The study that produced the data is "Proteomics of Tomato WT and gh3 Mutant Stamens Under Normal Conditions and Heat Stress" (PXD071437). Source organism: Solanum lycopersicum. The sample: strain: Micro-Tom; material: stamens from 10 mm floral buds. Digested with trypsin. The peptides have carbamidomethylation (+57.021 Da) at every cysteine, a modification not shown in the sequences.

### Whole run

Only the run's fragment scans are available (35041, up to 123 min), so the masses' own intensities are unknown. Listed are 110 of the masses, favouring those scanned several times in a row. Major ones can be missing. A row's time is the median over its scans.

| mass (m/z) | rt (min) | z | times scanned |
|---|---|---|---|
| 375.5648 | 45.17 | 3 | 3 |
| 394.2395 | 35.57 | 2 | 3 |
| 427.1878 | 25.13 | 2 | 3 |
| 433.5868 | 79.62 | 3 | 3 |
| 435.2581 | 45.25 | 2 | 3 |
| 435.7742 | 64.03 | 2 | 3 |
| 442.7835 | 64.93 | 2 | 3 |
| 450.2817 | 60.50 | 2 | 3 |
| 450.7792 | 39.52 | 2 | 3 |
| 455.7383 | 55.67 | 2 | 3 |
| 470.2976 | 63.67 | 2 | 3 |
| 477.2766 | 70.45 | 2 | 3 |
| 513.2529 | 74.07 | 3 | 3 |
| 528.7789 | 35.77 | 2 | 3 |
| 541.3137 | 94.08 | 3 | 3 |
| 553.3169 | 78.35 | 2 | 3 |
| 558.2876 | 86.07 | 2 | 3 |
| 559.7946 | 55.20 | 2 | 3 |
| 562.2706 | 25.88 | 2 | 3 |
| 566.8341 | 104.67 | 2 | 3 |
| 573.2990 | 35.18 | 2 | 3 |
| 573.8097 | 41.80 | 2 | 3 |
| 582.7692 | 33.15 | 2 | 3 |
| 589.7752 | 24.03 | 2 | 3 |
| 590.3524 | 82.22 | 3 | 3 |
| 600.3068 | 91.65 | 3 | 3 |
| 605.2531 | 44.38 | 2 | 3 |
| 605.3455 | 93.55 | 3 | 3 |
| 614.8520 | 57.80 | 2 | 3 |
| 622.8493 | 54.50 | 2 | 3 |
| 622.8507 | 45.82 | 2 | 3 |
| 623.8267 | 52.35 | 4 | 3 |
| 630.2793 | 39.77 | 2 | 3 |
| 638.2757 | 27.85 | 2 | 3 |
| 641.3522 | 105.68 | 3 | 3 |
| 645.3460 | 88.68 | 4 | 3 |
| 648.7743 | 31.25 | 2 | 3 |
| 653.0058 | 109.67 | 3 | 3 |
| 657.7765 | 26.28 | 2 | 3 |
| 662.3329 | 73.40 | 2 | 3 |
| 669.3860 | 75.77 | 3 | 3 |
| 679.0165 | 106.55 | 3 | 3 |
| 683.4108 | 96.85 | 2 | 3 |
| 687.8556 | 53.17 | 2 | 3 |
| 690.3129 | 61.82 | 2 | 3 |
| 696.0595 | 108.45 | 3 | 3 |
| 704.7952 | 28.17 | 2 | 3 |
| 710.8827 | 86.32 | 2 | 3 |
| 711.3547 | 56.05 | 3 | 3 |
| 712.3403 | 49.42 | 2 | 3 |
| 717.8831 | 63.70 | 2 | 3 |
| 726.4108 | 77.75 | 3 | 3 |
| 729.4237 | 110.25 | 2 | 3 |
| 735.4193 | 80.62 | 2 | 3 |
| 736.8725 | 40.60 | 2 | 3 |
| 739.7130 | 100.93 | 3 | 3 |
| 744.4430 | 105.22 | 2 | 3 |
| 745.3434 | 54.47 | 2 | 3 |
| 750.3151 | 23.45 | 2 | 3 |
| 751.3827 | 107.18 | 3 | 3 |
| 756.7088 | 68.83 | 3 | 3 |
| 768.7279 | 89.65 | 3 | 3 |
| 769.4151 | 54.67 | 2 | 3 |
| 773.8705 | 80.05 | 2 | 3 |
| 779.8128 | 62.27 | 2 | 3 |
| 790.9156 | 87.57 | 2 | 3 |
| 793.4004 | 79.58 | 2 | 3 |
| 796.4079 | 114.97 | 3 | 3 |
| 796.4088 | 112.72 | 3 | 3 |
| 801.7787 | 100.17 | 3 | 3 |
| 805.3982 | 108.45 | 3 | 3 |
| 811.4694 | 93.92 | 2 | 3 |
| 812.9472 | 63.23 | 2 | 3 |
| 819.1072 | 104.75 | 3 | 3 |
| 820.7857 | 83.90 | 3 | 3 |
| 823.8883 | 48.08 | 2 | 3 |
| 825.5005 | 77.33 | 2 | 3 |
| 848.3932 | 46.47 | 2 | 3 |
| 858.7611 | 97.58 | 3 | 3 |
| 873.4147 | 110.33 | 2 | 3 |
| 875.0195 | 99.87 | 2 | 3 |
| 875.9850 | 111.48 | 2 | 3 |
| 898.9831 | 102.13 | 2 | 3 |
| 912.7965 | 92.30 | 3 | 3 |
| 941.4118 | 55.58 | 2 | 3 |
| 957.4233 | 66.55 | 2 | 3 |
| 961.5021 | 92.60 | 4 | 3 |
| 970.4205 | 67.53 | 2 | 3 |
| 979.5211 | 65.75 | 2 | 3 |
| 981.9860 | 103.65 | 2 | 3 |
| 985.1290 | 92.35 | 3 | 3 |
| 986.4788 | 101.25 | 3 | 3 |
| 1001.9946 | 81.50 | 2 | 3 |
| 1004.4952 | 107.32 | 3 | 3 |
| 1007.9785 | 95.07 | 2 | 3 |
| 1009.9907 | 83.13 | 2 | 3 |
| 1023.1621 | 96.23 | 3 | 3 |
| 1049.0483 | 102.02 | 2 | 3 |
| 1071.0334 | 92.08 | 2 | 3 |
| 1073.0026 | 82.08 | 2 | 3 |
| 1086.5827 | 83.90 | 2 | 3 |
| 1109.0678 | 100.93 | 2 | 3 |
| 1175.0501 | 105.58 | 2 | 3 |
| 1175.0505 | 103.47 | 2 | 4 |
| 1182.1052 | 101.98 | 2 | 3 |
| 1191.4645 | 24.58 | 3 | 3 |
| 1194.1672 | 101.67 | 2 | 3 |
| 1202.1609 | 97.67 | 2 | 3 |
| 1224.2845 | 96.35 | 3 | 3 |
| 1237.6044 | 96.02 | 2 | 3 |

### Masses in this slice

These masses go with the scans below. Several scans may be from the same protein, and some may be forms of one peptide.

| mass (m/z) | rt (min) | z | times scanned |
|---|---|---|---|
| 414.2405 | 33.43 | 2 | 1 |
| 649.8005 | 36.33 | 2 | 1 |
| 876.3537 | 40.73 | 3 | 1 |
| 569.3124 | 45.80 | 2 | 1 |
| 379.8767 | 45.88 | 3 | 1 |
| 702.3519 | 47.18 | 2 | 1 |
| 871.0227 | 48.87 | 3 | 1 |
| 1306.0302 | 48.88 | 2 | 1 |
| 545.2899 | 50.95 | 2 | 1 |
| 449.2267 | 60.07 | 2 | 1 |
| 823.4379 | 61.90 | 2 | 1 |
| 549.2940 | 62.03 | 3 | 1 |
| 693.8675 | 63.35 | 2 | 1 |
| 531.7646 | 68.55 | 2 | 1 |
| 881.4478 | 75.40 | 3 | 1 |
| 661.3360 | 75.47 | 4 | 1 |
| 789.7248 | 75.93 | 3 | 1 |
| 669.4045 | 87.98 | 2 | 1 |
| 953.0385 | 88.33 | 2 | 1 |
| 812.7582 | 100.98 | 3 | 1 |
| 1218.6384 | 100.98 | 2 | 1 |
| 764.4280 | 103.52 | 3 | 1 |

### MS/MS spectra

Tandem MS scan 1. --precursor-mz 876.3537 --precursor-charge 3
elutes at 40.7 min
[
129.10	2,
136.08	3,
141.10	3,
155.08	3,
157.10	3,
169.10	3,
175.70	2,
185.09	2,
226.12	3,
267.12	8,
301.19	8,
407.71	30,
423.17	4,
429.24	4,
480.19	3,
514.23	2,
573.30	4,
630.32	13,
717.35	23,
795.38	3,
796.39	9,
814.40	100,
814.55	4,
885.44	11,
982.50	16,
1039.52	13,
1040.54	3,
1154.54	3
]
Fragment assignments: 301.19 = y3, 429.24 = y5, 573.30 = y7, 630.32 = y8, 717.35 = y9, 814.40 = y10, 407.71 = y10++, 885.44 = y11, 982.50 = y12, 1039.52 = y13, 1154.54 = y14, 423.17 = b3, 480.19 = b4, 129.10 = y1-H2O, 796.39 = y10-H2O, 267.12 = a2, 141.10 = PA-CO internal, 155.08 = GP internal, 157.10 = PS-CO internal, 169.10 = PA internal, 185.09 = PS internal, 226.12 = GPA internal, 136.08 = imm. Y
Best match: MYQGAGGDM[Oxidation]GADMGDDGPAPSGGSGAGPK
Estimated confidence: possible, 45%
Lower-ranked matches: MYQGAGGDMGADM[Oxidation]GDDGPAPSGGSGAGPK (possible, 45%)
The site of the modification is ambiguous.

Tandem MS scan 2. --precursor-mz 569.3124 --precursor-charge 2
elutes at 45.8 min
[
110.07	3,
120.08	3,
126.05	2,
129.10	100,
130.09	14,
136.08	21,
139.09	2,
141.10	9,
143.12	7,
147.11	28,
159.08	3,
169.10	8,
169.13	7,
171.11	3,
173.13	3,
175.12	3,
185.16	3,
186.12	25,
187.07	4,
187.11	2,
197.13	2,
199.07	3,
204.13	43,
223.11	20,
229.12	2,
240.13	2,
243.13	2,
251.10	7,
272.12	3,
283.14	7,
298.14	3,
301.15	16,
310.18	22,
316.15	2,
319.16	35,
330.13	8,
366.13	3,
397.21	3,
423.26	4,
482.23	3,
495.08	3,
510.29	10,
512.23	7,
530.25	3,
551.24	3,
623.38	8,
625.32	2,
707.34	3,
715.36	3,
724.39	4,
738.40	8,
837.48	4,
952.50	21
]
Fragment assignments: 147.11 = y1, 310.18 = y2, 423.26 = y3, 510.29 = y4, 623.38 = y5, 738.40 = y6, 837.48 = y7, 952.50 = y8, 186.12 = b2, 301.15 = b3, 715.36 = b7, 129.10 = y1-H2O, 130.09 = y1-NH3, 169.10 = b2-NH3, 283.14 = b3-H2O, 330.13 = DVD internal, 136.08 = imm. Y
Best match: GKDVDLSIYK
Estimated confidence: confident, 99%

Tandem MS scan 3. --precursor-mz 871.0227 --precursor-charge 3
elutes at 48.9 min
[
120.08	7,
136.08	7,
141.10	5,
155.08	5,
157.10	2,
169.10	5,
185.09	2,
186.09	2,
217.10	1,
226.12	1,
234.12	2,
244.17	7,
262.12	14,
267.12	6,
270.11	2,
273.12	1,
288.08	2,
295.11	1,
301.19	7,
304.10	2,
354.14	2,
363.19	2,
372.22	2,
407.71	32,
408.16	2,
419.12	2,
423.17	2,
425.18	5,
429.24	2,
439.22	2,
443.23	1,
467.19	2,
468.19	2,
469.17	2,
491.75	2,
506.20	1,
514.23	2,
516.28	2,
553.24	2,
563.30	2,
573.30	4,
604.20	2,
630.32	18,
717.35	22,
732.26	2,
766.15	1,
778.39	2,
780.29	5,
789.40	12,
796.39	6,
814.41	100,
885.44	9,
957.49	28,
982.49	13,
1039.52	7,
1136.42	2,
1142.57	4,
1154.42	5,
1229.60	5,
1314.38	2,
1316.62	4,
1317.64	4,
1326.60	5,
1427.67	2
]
Fragment assignments: 244.17 = y2, 301.19 = y3, 372.22 = y4, 429.24 = y5, 516.28 = y6, 573.30 = y7, 630.32 = y8, 717.35 = y9, 814.41 = y10, 407.71 = y10++, 885.44 = y11, 443.23 = y11++, 982.49 = y12, 491.75 = y12++, 1039.52 = y13, 1326.60 = y16, 295.11 = b2, 423.17 = b3, 780.29 = b8, 1154.42 = b12, 796.39 = y10-H2O, 1136.42 = b12-H2O, 267.12 = a2, 141.10 = PA-CO internal, 155.08 = GP internal, 157.10 = PS-CO internal, 169.10 = PA internal, 185.09 = PS internal, 186.09 = QG internal, 226.12 = GPA internal, 270.11 = DGP internal, 273.12 = GSGA internal, 288.08 = GDD internal, 304.10 = GDM internal, 419.12 = DMGD internal, 136.08 = imm. Y
Best match: MYQGAGGDMGADMGDDGPAPSGGSGAGPK
Estimated confidence: confident, 99%

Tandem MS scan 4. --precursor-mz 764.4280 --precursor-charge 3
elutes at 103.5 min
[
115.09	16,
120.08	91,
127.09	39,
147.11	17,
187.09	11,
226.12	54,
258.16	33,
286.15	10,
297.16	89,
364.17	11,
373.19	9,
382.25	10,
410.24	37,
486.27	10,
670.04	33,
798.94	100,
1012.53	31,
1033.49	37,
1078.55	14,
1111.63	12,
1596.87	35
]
Fragment assignments: 147.11 = y1, 1012.53 = y10, 1111.63 = y11, 1596.87 = y15, 798.94 = y15++, 286.15 = b2, 258.16 = a2, 226.12 = PQ internal, 297.16 = PQA internal, 373.19 = PQF internal, 410.24 = PQAI internal, 486.27 = IPQF internal, 120.08 = imm. F
Best match: VWPQAIPQFLVGHLDTLGTAK
Estimated confidence: probable, 85%
Lower-ranked matches: anything else (unlikely, 15%)

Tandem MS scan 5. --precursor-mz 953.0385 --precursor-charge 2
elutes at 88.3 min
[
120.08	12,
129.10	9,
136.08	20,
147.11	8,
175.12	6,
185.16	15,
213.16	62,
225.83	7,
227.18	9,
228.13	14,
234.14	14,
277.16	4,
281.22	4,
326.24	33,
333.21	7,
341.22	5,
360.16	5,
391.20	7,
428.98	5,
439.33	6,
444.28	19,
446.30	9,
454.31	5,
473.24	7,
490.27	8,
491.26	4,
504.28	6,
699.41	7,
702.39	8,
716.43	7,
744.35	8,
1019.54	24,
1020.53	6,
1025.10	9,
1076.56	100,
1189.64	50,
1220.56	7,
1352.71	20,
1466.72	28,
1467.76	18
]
Fragment assignments: 147.11 = y1, 234.14 = y2, 333.21 = y3, 446.30 = y4, 1019.54 = y10, 1076.56 = y11, 1189.64 = y12, 1352.71 = y13, 213.16 = b2, 326.24 = b3, 439.33 = b4, 716.43 = b6, 129.10 = y1-H2O, 699.41 = b6-NH3, 185.16 = a2, 227.18 = LL internal, 228.13 = LN internal, 277.16 = YI internal, 341.22 = LLN internal, 391.20 = LNY internal, 504.28 = LLNY internal, 136.08 = imm. Y
Best match: VLLLNYIGGATNTEIVSK
Estimated confidence: confident, 99%

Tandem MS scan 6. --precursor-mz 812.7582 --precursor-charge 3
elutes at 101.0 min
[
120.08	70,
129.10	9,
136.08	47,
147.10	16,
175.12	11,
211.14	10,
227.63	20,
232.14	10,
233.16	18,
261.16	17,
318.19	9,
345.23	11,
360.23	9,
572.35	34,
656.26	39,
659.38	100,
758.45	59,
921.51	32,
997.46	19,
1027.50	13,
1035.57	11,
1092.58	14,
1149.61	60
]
Fragment assignments: 175.12 = y1, 232.14 = y2, 345.23 = y3, 572.35 = y6, 659.38 = y7, 758.45 = y8, 921.51 = y9, 1035.57 = y10, 1092.58 = y11, 1149.61 = y12, 1027.50 = b11, 233.16 = LF-CO internal, 261.16 = LF internal, 120.08 = imm. F, 136.08 = imm. Y
Best match: AALSDNGLDGLFLGGNYVSGVALGR
Estimated confidence: probable, 90%

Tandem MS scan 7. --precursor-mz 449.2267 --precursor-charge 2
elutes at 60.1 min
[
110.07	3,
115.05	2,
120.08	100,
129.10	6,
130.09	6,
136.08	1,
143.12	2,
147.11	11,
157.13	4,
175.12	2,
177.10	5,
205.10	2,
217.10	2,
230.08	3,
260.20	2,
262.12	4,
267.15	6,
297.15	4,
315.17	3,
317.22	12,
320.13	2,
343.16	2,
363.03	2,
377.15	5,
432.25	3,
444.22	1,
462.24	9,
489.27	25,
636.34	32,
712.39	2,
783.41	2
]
Fragment assignments: 147.11 = y1, 260.20 = y2, 317.22 = y3, 432.25 = y4, 489.27 = y5, 636.34 = y6, 115.05 = b2, 262.12 = b3, 129.10 = y1-H2O, 130.09 = y1-NH3, 177.10 = GF-CO internal, 205.10 = GF internal, 230.08 = GDG internal, 320.13 = FGD internal, 343.16 = GDGI internal, 377.15 = FGDG internal, 120.08 = imm. F
Best match: GGFFGDGIK
Estimated confidence: confident, 99%

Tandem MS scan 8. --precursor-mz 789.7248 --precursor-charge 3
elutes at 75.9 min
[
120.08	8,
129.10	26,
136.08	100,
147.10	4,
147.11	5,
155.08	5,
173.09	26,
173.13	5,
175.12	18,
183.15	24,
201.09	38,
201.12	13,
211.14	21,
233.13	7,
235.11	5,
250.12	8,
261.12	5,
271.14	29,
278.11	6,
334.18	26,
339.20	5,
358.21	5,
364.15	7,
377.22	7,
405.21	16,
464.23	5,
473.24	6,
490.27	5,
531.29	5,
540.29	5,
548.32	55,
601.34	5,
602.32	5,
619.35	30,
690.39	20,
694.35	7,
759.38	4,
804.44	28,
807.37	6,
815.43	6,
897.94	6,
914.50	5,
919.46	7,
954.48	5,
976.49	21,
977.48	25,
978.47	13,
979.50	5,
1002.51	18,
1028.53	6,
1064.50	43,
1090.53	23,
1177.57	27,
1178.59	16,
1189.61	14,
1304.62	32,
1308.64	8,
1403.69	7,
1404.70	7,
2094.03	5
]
Fragment assignments: 175.12 = y1, 548.32 = y4, 619.35 = y5, 690.39 = y6, 804.44 = y7, 919.46 = y8, 976.49 = y9, 1090.53 = y10, 1189.61 = y11, 1304.62 = y12, 1403.69 = y13, 1002.51 = y18++, 201.09 = b2, 364.15 = b3, 1178.59 = b10, 531.29 = y4-NH3, 602.32 = y5-NH3, 173.09 = a2, 183.15 = PI-CO internal, 211.14 = PI internal, 233.13 = YP-CO internal, 261.12 = YP internal, 271.14 = VNG internal, 358.21 = PIF internal, 490.27 = FDKV internal, 601.34 = PIFDK internal, 120.08 = imm. F, 136.08 = imm. Y
Best match: AEYPIFDKVDVNGDNAAPLYR
Estimated confidence: confident, 99%

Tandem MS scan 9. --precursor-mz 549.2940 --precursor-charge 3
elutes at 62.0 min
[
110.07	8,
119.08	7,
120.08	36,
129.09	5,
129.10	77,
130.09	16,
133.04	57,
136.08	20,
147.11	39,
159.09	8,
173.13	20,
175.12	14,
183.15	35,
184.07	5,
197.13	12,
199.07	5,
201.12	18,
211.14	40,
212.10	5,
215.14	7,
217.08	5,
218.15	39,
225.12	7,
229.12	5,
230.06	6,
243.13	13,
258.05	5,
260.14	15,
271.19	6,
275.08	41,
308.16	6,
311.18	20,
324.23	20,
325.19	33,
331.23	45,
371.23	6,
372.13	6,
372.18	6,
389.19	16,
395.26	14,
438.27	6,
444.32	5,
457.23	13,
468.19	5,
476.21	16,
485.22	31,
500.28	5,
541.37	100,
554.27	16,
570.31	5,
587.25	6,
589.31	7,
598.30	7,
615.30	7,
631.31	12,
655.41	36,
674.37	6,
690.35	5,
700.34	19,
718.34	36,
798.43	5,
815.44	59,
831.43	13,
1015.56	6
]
Fragment assignments: 147.11 = y1, 218.15 = y2, 331.23 = y3, 444.32 = y4, 541.37 = y5, 271.19 = y5++, 655.41 = y6, 815.44 = y7, 1015.56 = y9, 260.14 = b2, 389.19 = b3, 631.31 = b5, 718.34 = b6, 831.43 = b7, 129.10 = y1-H2O, 130.09 = y1-NH3, 201.12 = y2-NH3, 700.34 = b6-H2O, 690.35 = a6, 183.15 = PI-CO internal, 199.07 = ES-H2O internal, 211.14 = PI internal, 212.10 = NP internal, 215.14 = EL-CO internal, 217.08 = ES internal, 225.12 = EL-H2O internal, 243.13 = EL internal, 275.08 = CN internal, 324.23 = PII internal, 325.19 = NPI internal, 371.23 = KEL internal, 372.13 = CNP internal, 372.18 = ELE internal, 395.26 = PIIA internal, 438.27 = NPII internal, 485.22 = LCNP internal, 133.04 = imm. C(cam)
Best match: MKELESLCNPIIAK
Estimated confidence: possible, 50%
Lower-ranked matches: MKELESICNPIIAK (possible, 50%)
I/L variants: identical fragment masses.

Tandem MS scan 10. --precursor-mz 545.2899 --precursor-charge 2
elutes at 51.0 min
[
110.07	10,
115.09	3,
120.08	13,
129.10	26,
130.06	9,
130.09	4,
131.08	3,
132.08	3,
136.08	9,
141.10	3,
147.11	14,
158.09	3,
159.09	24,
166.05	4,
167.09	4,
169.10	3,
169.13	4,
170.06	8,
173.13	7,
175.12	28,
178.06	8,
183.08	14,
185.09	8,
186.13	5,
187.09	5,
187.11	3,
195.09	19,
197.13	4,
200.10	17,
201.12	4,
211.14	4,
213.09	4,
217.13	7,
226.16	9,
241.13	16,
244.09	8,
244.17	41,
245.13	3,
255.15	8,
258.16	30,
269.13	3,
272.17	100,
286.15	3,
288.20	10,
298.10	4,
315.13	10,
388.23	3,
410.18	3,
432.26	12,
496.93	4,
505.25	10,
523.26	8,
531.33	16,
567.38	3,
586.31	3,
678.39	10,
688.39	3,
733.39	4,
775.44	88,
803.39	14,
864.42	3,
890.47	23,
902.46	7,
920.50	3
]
Fragment assignments: 175.12 = y1, 432.26 = y4, 531.33 = y5, 678.39 = y6, 775.44 = y7, 388.23 = y7++, 890.47 = y8, 200.10 = b2, 315.13 = b3, 158.09 = y1-NH3, 183.08 = b2-NH3, 298.10 = b3-NH3, 120.08 = imm. F
Best match: AQDPFVTGVR
Estimated confidence: confident, 99%
Another precursor seems to contribute: GHQSIPLIPK/2 at m/z 545.32, with 147.11 = y1, 195.09 = b2, 244.17 = y2, 410.18 = b4, 523.26 = b5, 567.38 = y5, 733.39 = b7

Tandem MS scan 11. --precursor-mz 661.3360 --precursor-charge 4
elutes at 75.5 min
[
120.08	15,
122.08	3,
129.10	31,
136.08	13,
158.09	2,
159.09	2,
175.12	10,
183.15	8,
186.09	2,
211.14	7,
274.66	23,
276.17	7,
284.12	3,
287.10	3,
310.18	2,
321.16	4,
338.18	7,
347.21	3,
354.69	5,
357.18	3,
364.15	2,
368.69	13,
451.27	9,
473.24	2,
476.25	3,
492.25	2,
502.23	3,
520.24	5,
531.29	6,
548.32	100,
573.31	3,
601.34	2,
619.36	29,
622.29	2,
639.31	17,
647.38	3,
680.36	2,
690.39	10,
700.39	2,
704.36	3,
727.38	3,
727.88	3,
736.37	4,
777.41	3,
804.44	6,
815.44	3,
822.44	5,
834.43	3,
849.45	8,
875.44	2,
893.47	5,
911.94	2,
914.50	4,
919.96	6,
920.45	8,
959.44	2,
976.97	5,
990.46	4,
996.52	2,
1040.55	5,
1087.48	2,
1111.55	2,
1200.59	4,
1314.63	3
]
Relative to scan 8, this peptide measures about 275.16 Da heavier. Shared peaks include that scan's y1, y4, y5, y6 and y7. Moved by the same mass: that scan's b2 to 476.25 (b4 here), b3 to 639.31 (b5 here).
Fragment assignments: 175.12 = y1, 338.18 = y2, 451.27 = y3, 548.32 = y4, 274.66 = y4++, 619.36 = y5, 310.18 = y5++, 690.39 = y6, 804.44 = y7, 276.17 = b2, 347.21 = b3, 476.25 = b4, 639.31 = b5, 736.37 = b6, 368.69 = b6++, 849.45 = b7, 996.52 = b8, 1111.55 = b9, 727.38 = b12++, 919.96 = b16++, 976.97 = b17++, 158.09 = y1-NH3, 321.16 = y2-NH3, 531.29 = y4-NH3, 622.29 = b5-NH3, 183.15 = PI-CO internal, 186.09 = NA internal, 211.14 = PI internal, 287.10 = NGD internal, 364.15 = AEY internal, 473.24 = PIFD internal, 492.25 = KAEY internal, 601.34 = PIFDK internal, 120.08 = imm. F, 136.08 = imm. Y, 727.88 = b12++ isotope, 920.45 = b16++ isotope
Best match: FKAEYPIFDKVDVNGDNAAPLYR
Estimated confidence: confident, 98%
Another precursor seems to contribute: GPEFAAAFGISEK/2 at m/z 662.33, with 284.12 = b3, 502.23 = b5, 680.36 = y6, 822.44 = y8, 893.47 = y9

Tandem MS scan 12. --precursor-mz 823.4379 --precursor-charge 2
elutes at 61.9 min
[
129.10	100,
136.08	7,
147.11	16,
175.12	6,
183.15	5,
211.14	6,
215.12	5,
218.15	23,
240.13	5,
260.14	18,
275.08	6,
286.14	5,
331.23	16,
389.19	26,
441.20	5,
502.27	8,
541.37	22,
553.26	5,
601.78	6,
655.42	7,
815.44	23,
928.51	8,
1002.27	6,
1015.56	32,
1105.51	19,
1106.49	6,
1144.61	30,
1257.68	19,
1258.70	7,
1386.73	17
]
Fragment assignments: 147.11 = y1, 218.15 = y2, 331.23 = y3, 541.37 = y5, 655.42 = y6, 815.44 = y7, 928.51 = y8, 1015.56 = y9, 1144.61 = y10, 1257.68 = y11, 1386.73 = y12, 260.14 = b2, 389.19 = b3, 502.27 = b4, 1105.51 = b9, 553.26 = b9++, 601.78 = b10++, 129.10 = y1-H2O, 183.15 = PI-CO internal, 211.14 = PI internal, 275.08 = CN internal
Best match: MKELESLCNPIIAK
Estimated confidence: possible, 50%
Lower-ranked matches: MKELESICNPIIAK (possible, 50%)
I/L variants: identical fragment masses.

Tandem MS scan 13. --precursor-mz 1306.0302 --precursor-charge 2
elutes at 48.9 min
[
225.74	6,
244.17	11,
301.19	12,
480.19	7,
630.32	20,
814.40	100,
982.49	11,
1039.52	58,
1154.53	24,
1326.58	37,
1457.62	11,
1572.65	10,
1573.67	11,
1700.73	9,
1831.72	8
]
The same neutral mass as scan 3, at another charge and at about the same time. The peaks in common include that scan's y2, y3, y8, y10, y12, y13 and y16.
Fragment assignments: 244.17 = y2, 301.19 = y3, 630.32 = y8, 814.40 = y10, 982.49 = y12, 1039.52 = y13, 1154.53 = y14, 1326.58 = y16, 1457.62 = y17, 1572.65 = y18, 1700.73 = y20, 480.19 = b4, 1573.67 = y18 isotope
Best match: MYQGAGGDMGADMGDDGPAPSGGSGAGPK
Estimated confidence: probable, 90%

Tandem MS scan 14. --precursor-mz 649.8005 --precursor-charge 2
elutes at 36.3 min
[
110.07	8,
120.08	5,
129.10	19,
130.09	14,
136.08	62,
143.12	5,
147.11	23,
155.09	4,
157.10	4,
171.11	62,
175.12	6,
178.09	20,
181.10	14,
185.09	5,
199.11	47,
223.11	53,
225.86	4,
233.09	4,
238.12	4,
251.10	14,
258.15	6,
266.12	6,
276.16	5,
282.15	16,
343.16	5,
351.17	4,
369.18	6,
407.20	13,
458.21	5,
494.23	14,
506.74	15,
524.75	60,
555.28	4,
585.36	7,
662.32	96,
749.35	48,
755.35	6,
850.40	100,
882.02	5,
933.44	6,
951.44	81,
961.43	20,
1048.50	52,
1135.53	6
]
Fragment assignments: 147.11 = y1, 276.16 = y2, 407.20 = y3, 494.23 = y4, 662.32 = y6, 749.35 = y7, 850.40 = y8, 951.44 = y9, 1048.50 = y10, 524.75 = y10++, 1135.53 = y11, 251.10 = b2, 129.10 = y1-H2O, 130.09 = y1-NH3, 258.15 = y2-H2O, 933.44 = y9-H2O, 233.09 = b2-H2O, 223.11 = a2, 157.10 = SP-CO internal, 171.11 = PT-CO internal, 181.10 = PT-H2O internal, 185.09 = SP internal, 199.11 = PT internal, 343.16 = SPAS internal, 555.28 = PTTSPA internal, 136.08 = imm. Y
Best match: YSPTTSPASMEK
Estimated confidence: confident, 99%

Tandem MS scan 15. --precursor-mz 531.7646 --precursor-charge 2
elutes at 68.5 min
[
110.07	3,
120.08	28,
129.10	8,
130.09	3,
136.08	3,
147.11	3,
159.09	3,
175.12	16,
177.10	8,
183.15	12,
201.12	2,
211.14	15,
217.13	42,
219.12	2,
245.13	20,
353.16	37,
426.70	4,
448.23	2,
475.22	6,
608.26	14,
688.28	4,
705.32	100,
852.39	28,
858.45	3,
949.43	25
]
Fragment assignments: 175.12 = y1, 448.23 = y3, 608.26 = y4, 705.32 = y5, 353.16 = y5++, 852.39 = y6, 426.70 = y6++, 949.43 = y7, 475.22 = y7++, 211.14 = b2, 688.28 = y5-NH3, 183.15 = a2, 217.13 = PF-CO internal, 245.13 = PF internal, 120.08 = imm. F
Best match: IPFPCLCR
Estimated confidence: confident, 99%

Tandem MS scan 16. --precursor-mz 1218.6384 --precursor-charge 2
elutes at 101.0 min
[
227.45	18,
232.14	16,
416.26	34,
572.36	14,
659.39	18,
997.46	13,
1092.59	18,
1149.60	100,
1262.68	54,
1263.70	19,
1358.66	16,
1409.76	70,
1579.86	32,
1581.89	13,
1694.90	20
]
The same neutral mass as scan 6, at another charge and at about the same time. Shared peaks include scan 6's y2, y6, y7, y11 and y12.
Fragment assignments: 232.14 = y2, 416.26 = y4, 572.36 = y6, 659.39 = y7, 1092.59 = y11, 1149.60 = y12, 1262.68 = y13, 1409.76 = y14, 1579.86 = y16, 1694.90 = y17
Best match: AALSDNGLDGLFLGGNYVSGVALGR
Estimated confidence: probable, 90%

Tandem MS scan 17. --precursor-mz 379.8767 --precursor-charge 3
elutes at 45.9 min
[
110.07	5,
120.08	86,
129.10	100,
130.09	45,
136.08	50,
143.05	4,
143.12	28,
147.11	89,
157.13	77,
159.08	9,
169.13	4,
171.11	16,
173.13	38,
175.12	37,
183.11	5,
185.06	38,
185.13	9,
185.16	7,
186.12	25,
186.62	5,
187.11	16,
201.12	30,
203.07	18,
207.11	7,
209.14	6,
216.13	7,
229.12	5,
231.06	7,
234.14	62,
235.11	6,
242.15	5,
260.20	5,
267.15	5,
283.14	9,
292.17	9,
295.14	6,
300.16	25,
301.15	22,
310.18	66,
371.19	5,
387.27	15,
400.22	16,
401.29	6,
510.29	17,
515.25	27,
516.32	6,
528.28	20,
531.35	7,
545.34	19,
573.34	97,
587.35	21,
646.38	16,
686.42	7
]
Same neutral mass as scan 2, at another charge and at about the same time. Shared peaks include scan 2's b2, b3, y1, y2 and y4.
Fragment assignments: 147.11 = y1, 310.18 = y2, 510.29 = y4, 186.12 = b2, 301.15 = b3, 400.22 = b4, 515.25 = b5, 129.10 = y1-H2O, 130.09 = y1-NH3, 292.17 = y2-H2O, 283.14 = b3-H2O, 136.08 = imm. Y
Best match: GKDVDLSIYK
Estimated confidence: confident, 99%

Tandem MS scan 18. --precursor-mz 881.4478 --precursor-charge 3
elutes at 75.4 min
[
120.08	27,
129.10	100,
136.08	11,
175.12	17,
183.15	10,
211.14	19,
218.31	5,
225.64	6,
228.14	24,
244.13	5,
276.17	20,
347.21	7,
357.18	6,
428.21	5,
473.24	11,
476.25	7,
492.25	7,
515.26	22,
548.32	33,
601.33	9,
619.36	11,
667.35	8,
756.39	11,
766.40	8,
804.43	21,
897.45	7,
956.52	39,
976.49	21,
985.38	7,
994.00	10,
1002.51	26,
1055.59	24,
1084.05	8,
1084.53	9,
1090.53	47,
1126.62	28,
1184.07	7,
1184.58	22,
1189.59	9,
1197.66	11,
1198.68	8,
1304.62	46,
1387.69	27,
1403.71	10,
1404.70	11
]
Same neutral mass as scan 11, at another charge and at about the same time. Recurring here: that scan's b2, b3, b4, y1, y4, y5 and y7.
Fragment assignments: 175.12 = y1, 548.32 = y4, 619.36 = y5, 804.43 = y7, 976.49 = y9, 1090.53 = y10, 1189.59 = y11, 1304.62 = y12, 1403.71 = y13, 766.40 = y14++, 897.45 = y16++, 1002.51 = y18++, 1084.05 = y19++, 1184.07 = y21++, 276.17 = b2, 347.21 = b3, 476.25 = b4, 994.00 = y18-NH3++, 183.15 = PI-CO internal, 211.14 = PI internal, 244.13 = DK internal, 473.24 = PIFD internal, 492.25 = KAEY internal, 601.33 = PIFDK internal, 120.08 = imm. F, 136.08 = imm. Y
Best match: FKAEYPIFDKVDVNGDNAAPLYR
Estimated confidence: confident, 99%

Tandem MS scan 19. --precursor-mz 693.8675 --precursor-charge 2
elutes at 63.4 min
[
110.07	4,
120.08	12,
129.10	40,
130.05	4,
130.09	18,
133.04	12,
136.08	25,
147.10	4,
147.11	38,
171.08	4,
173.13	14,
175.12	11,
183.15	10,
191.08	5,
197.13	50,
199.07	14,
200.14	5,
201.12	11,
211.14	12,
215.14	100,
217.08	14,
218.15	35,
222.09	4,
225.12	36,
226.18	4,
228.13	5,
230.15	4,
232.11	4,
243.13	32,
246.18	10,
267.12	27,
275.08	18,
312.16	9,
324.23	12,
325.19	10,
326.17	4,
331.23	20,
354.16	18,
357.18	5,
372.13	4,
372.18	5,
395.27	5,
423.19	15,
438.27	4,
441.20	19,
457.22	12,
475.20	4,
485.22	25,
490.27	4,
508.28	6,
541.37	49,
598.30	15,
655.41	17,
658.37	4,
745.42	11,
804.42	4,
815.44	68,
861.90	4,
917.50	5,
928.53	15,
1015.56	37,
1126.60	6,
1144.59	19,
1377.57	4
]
Fragment assignments: 147.11 = y1, 218.15 = y2, 331.23 = y3, 541.37 = y5, 655.41 = y6, 815.44 = y7, 928.53 = y8, 1015.56 = y9, 508.28 = y9++, 243.13 = b2, 372.18 = b3, 129.10 = y1-H2O, 130.09 = y1-NH3, 200.14 = y2-H2O, 201.12 = y2-NH3, 1126.60 = y10-H2O, 225.12 = b2-H2O, 354.16 = b3-H2O, 441.20 = b4-H2O, 215.14 = a2, 183.15 = PI-CO internal, 199.07 = ES-H2O internal, 211.14 = PI internal, 217.08 = ES internal, 275.08 = CN internal, 324.23 = PII internal, 325.19 = NPI internal, 372.13 = CNP internal, 395.27 = PIIA internal, 438.27 = NPII internal, 475.20 = SLCN internal, 485.22 = LCNP internal, 133.04 = imm. C(cam)
Best match: ELESLCNPIIAK
Estimated confidence: possible, 50%
Lower-ranked matches: ELESICNPIIAK (possible, 50%)
I/L variants: identical fragment masses.

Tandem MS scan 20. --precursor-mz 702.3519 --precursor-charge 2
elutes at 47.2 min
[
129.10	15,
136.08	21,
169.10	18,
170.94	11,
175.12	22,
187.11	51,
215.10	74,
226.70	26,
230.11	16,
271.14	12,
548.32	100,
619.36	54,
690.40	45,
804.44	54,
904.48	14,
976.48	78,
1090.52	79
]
Compared with scan 8, this peptide measures about 963.46 Da lighter. Shared peaks include scan 8's y1, y4, y5, y6, y7, y9 and y10.
Fragment assignments: 175.12 = y1, 548.32 = y4, 619.36 = y5, 690.40 = y6, 804.44 = y7, 976.48 = y9, 1090.52 = y10, 215.10 = b2, 187.11 = a2, 169.10 = AP internal, 136.08 = imm. Y
Best match: VDVNGDNAAPLYR
Estimated confidence: confident, 99%

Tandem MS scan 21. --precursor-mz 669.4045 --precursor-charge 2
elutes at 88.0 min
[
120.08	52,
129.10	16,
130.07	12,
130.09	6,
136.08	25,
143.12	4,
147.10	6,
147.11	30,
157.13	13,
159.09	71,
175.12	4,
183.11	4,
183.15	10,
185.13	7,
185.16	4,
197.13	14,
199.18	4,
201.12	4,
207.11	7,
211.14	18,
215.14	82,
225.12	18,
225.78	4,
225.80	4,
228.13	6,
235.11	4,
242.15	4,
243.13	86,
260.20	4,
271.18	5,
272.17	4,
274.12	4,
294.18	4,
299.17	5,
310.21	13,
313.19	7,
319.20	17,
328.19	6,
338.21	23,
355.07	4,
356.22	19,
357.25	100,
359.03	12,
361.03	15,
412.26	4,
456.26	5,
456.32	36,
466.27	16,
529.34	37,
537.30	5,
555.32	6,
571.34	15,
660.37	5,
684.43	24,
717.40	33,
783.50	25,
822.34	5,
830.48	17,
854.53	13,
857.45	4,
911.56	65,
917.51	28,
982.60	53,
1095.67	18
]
Fragment assignments: 147.11 = y1, 260.20 = y2, 357.25 = y3, 456.32 = y4, 571.34 = y5, 684.43 = y6, 783.50 = y7, 854.53 = y8, 911.56 = y9, 982.60 = y10, 1095.67 = y11, 243.13 = b2, 356.22 = b3, 555.32 = b6, 129.10 = y1-H2O, 130.09 = y1-NH3, 225.12 = b2-H2O, 338.21 = b3-H2O, 466.27 = b5-H2O, 537.30 = b6-H2O, 215.14 = a2, 157.13 = LA-CO internal, 183.15 = PL-CO internal, 185.13 = LA internal, 197.13 = VP internal, 211.14 = PL internal, 228.13 = GAV internal, 242.15 = LAG internal, 299.17 = AGAV internal, 310.21 = VPL internal, 313.19 = LAGA internal, 328.19 = VLD internal
Best match: ELLAGAVLDVPLK
Estimated confidence: confident, 99%

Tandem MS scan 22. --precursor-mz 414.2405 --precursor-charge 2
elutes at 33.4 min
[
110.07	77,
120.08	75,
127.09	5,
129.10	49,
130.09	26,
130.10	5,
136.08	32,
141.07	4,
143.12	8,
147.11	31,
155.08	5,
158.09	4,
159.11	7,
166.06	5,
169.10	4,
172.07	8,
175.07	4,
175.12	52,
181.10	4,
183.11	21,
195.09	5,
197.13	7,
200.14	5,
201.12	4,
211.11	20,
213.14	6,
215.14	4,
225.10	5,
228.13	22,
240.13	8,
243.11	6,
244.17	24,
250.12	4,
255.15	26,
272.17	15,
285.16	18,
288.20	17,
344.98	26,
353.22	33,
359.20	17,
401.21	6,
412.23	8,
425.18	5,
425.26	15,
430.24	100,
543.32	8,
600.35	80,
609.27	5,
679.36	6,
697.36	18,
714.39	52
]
Fragment assignments: 175.12 = y1, 272.17 = y2, 359.20 = y3, 430.24 = y4, 543.32 = y5, 600.35 = y6, 714.39 = y7, 228.13 = b2, 285.16 = b3, 158.09 = y1-NH3, 255.15 = y2-NH3, 412.23 = y4-H2O, 697.36 = y7-NH3, 211.11 = b2-NH3, 200.14 = a2, 172.07 = NG internal
Best match: LNGLASPR
Estimated confidence: confident, 99%

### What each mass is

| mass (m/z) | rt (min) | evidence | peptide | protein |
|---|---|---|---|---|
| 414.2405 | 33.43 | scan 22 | LNGLASPR | LysM domain-containing protein (A0A3Q7FF75) |
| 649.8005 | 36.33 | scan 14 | YSPTTSPASMEK | GPXle-1 |
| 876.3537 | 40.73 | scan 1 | MYQGAGGDM[Oxidation]GADMGDDGPAPSGGSGAGPK (site uncertain) | Uncharacterized protein (A0A3Q7HZV3) |
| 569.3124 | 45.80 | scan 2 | GKDVDLSIYK | GPXle-1 |
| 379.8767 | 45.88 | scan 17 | GKDVDLSIYK | GPXle-1 |
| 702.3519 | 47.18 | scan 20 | VDVNGDNAAPLYR | GPXle-1 |
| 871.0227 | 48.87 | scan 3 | MYQGAGGDMGADMGDDGPAPSGGSGAGPK | Uncharacterized protein (A0A3Q7HZV3) |
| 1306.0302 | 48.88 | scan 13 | MYQGAGGDMGADMGDDGPAPSGGSGAGPK | Uncharacterized protein (A0A3Q7HZV3) |
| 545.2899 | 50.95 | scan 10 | AQDPFVTGVR | Protoporphyrinogen oxidase (A0A3Q7EHA7) |
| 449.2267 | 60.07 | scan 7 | GGFFGDGIK | GPXle-1 |
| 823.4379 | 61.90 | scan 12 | MKELESLCNPIIAK (I or L uncertain) | Uncharacterized protein (A0A3Q7HZV3) |
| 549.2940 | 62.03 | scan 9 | MKELESLCNPIIAK (I or L uncertain) | Uncharacterized protein (A0A3Q7HZV3) |
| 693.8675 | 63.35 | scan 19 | ELESLCNPIIAK (I or L uncertain) | Uncharacterized protein (A0A3Q7HZV3) |
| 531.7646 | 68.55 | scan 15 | IPFPCLCR | LysM domain-containing protein (A0A3Q7FF75) |
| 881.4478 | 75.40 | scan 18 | FKAEYPIFDKVDVNGDNAAPLYR | GPXle-1 |
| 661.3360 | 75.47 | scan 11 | FKAEYPIFDKVDVNGDNAAPLYR | GPXle-1 |
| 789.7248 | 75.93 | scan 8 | AEYPIFDKVDVNGDNAAPLYR | GPXle-1 |
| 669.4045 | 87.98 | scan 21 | ELLAGAVLDVPLK | LysM domain-containing protein (A0A3Q7FF75) |
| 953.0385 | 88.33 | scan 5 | VLLLNYIGGATNTEIVSK | Protoporphyrinogen oxidase (A0A3Q7EHA7) |
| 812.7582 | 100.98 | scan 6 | AALSDNGLDGLFLGGNYVSGVALGR | Protoporphyrinogen oxidase (A0A3Q7EHA7) |
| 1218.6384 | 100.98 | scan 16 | AALSDNGLDGLFLGGNYVSGVALGR | Protoporphyrinogen oxidase (A0A3Q7EHA7) |
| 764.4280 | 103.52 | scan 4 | VWPQAIPQFLVGHLDTLGTAK | Protoporphyrinogen oxidase (A0A3Q7EHA7) |

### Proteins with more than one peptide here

- Scans 1, 3, 9, 12, 13 and 19: 3 peptides of Uncharacterized protein (LOC101247151, A0A3Q7HZV3). These scans cover residues 602-644 of its 649 residues.
- Scans 2, 7, 8, 11, 14, 17, 18 and 20: 6 peptides of Probable phospholipid hydroperoxide glutathione peroxidase (GPXle-1, O24031). These scans cover residues 21-30, 94-116, 123-131 and 149-160 of its 169 residues.
- Scans 4, 5, 6, 10 and 16: 4 peptides of Protoporphyrinogen oxidase (LOC101259974, A0A3Q7EHA7). These scans cover residues 335-352 and 374-429 of its 451 residues.
- Scans 15, 21 and 22: 3 peptides of LysM domain-containing protein (LOC101253732, A0A3Q7FF75). These scans cover residues 86-93 and 194-214 of its 345 residues.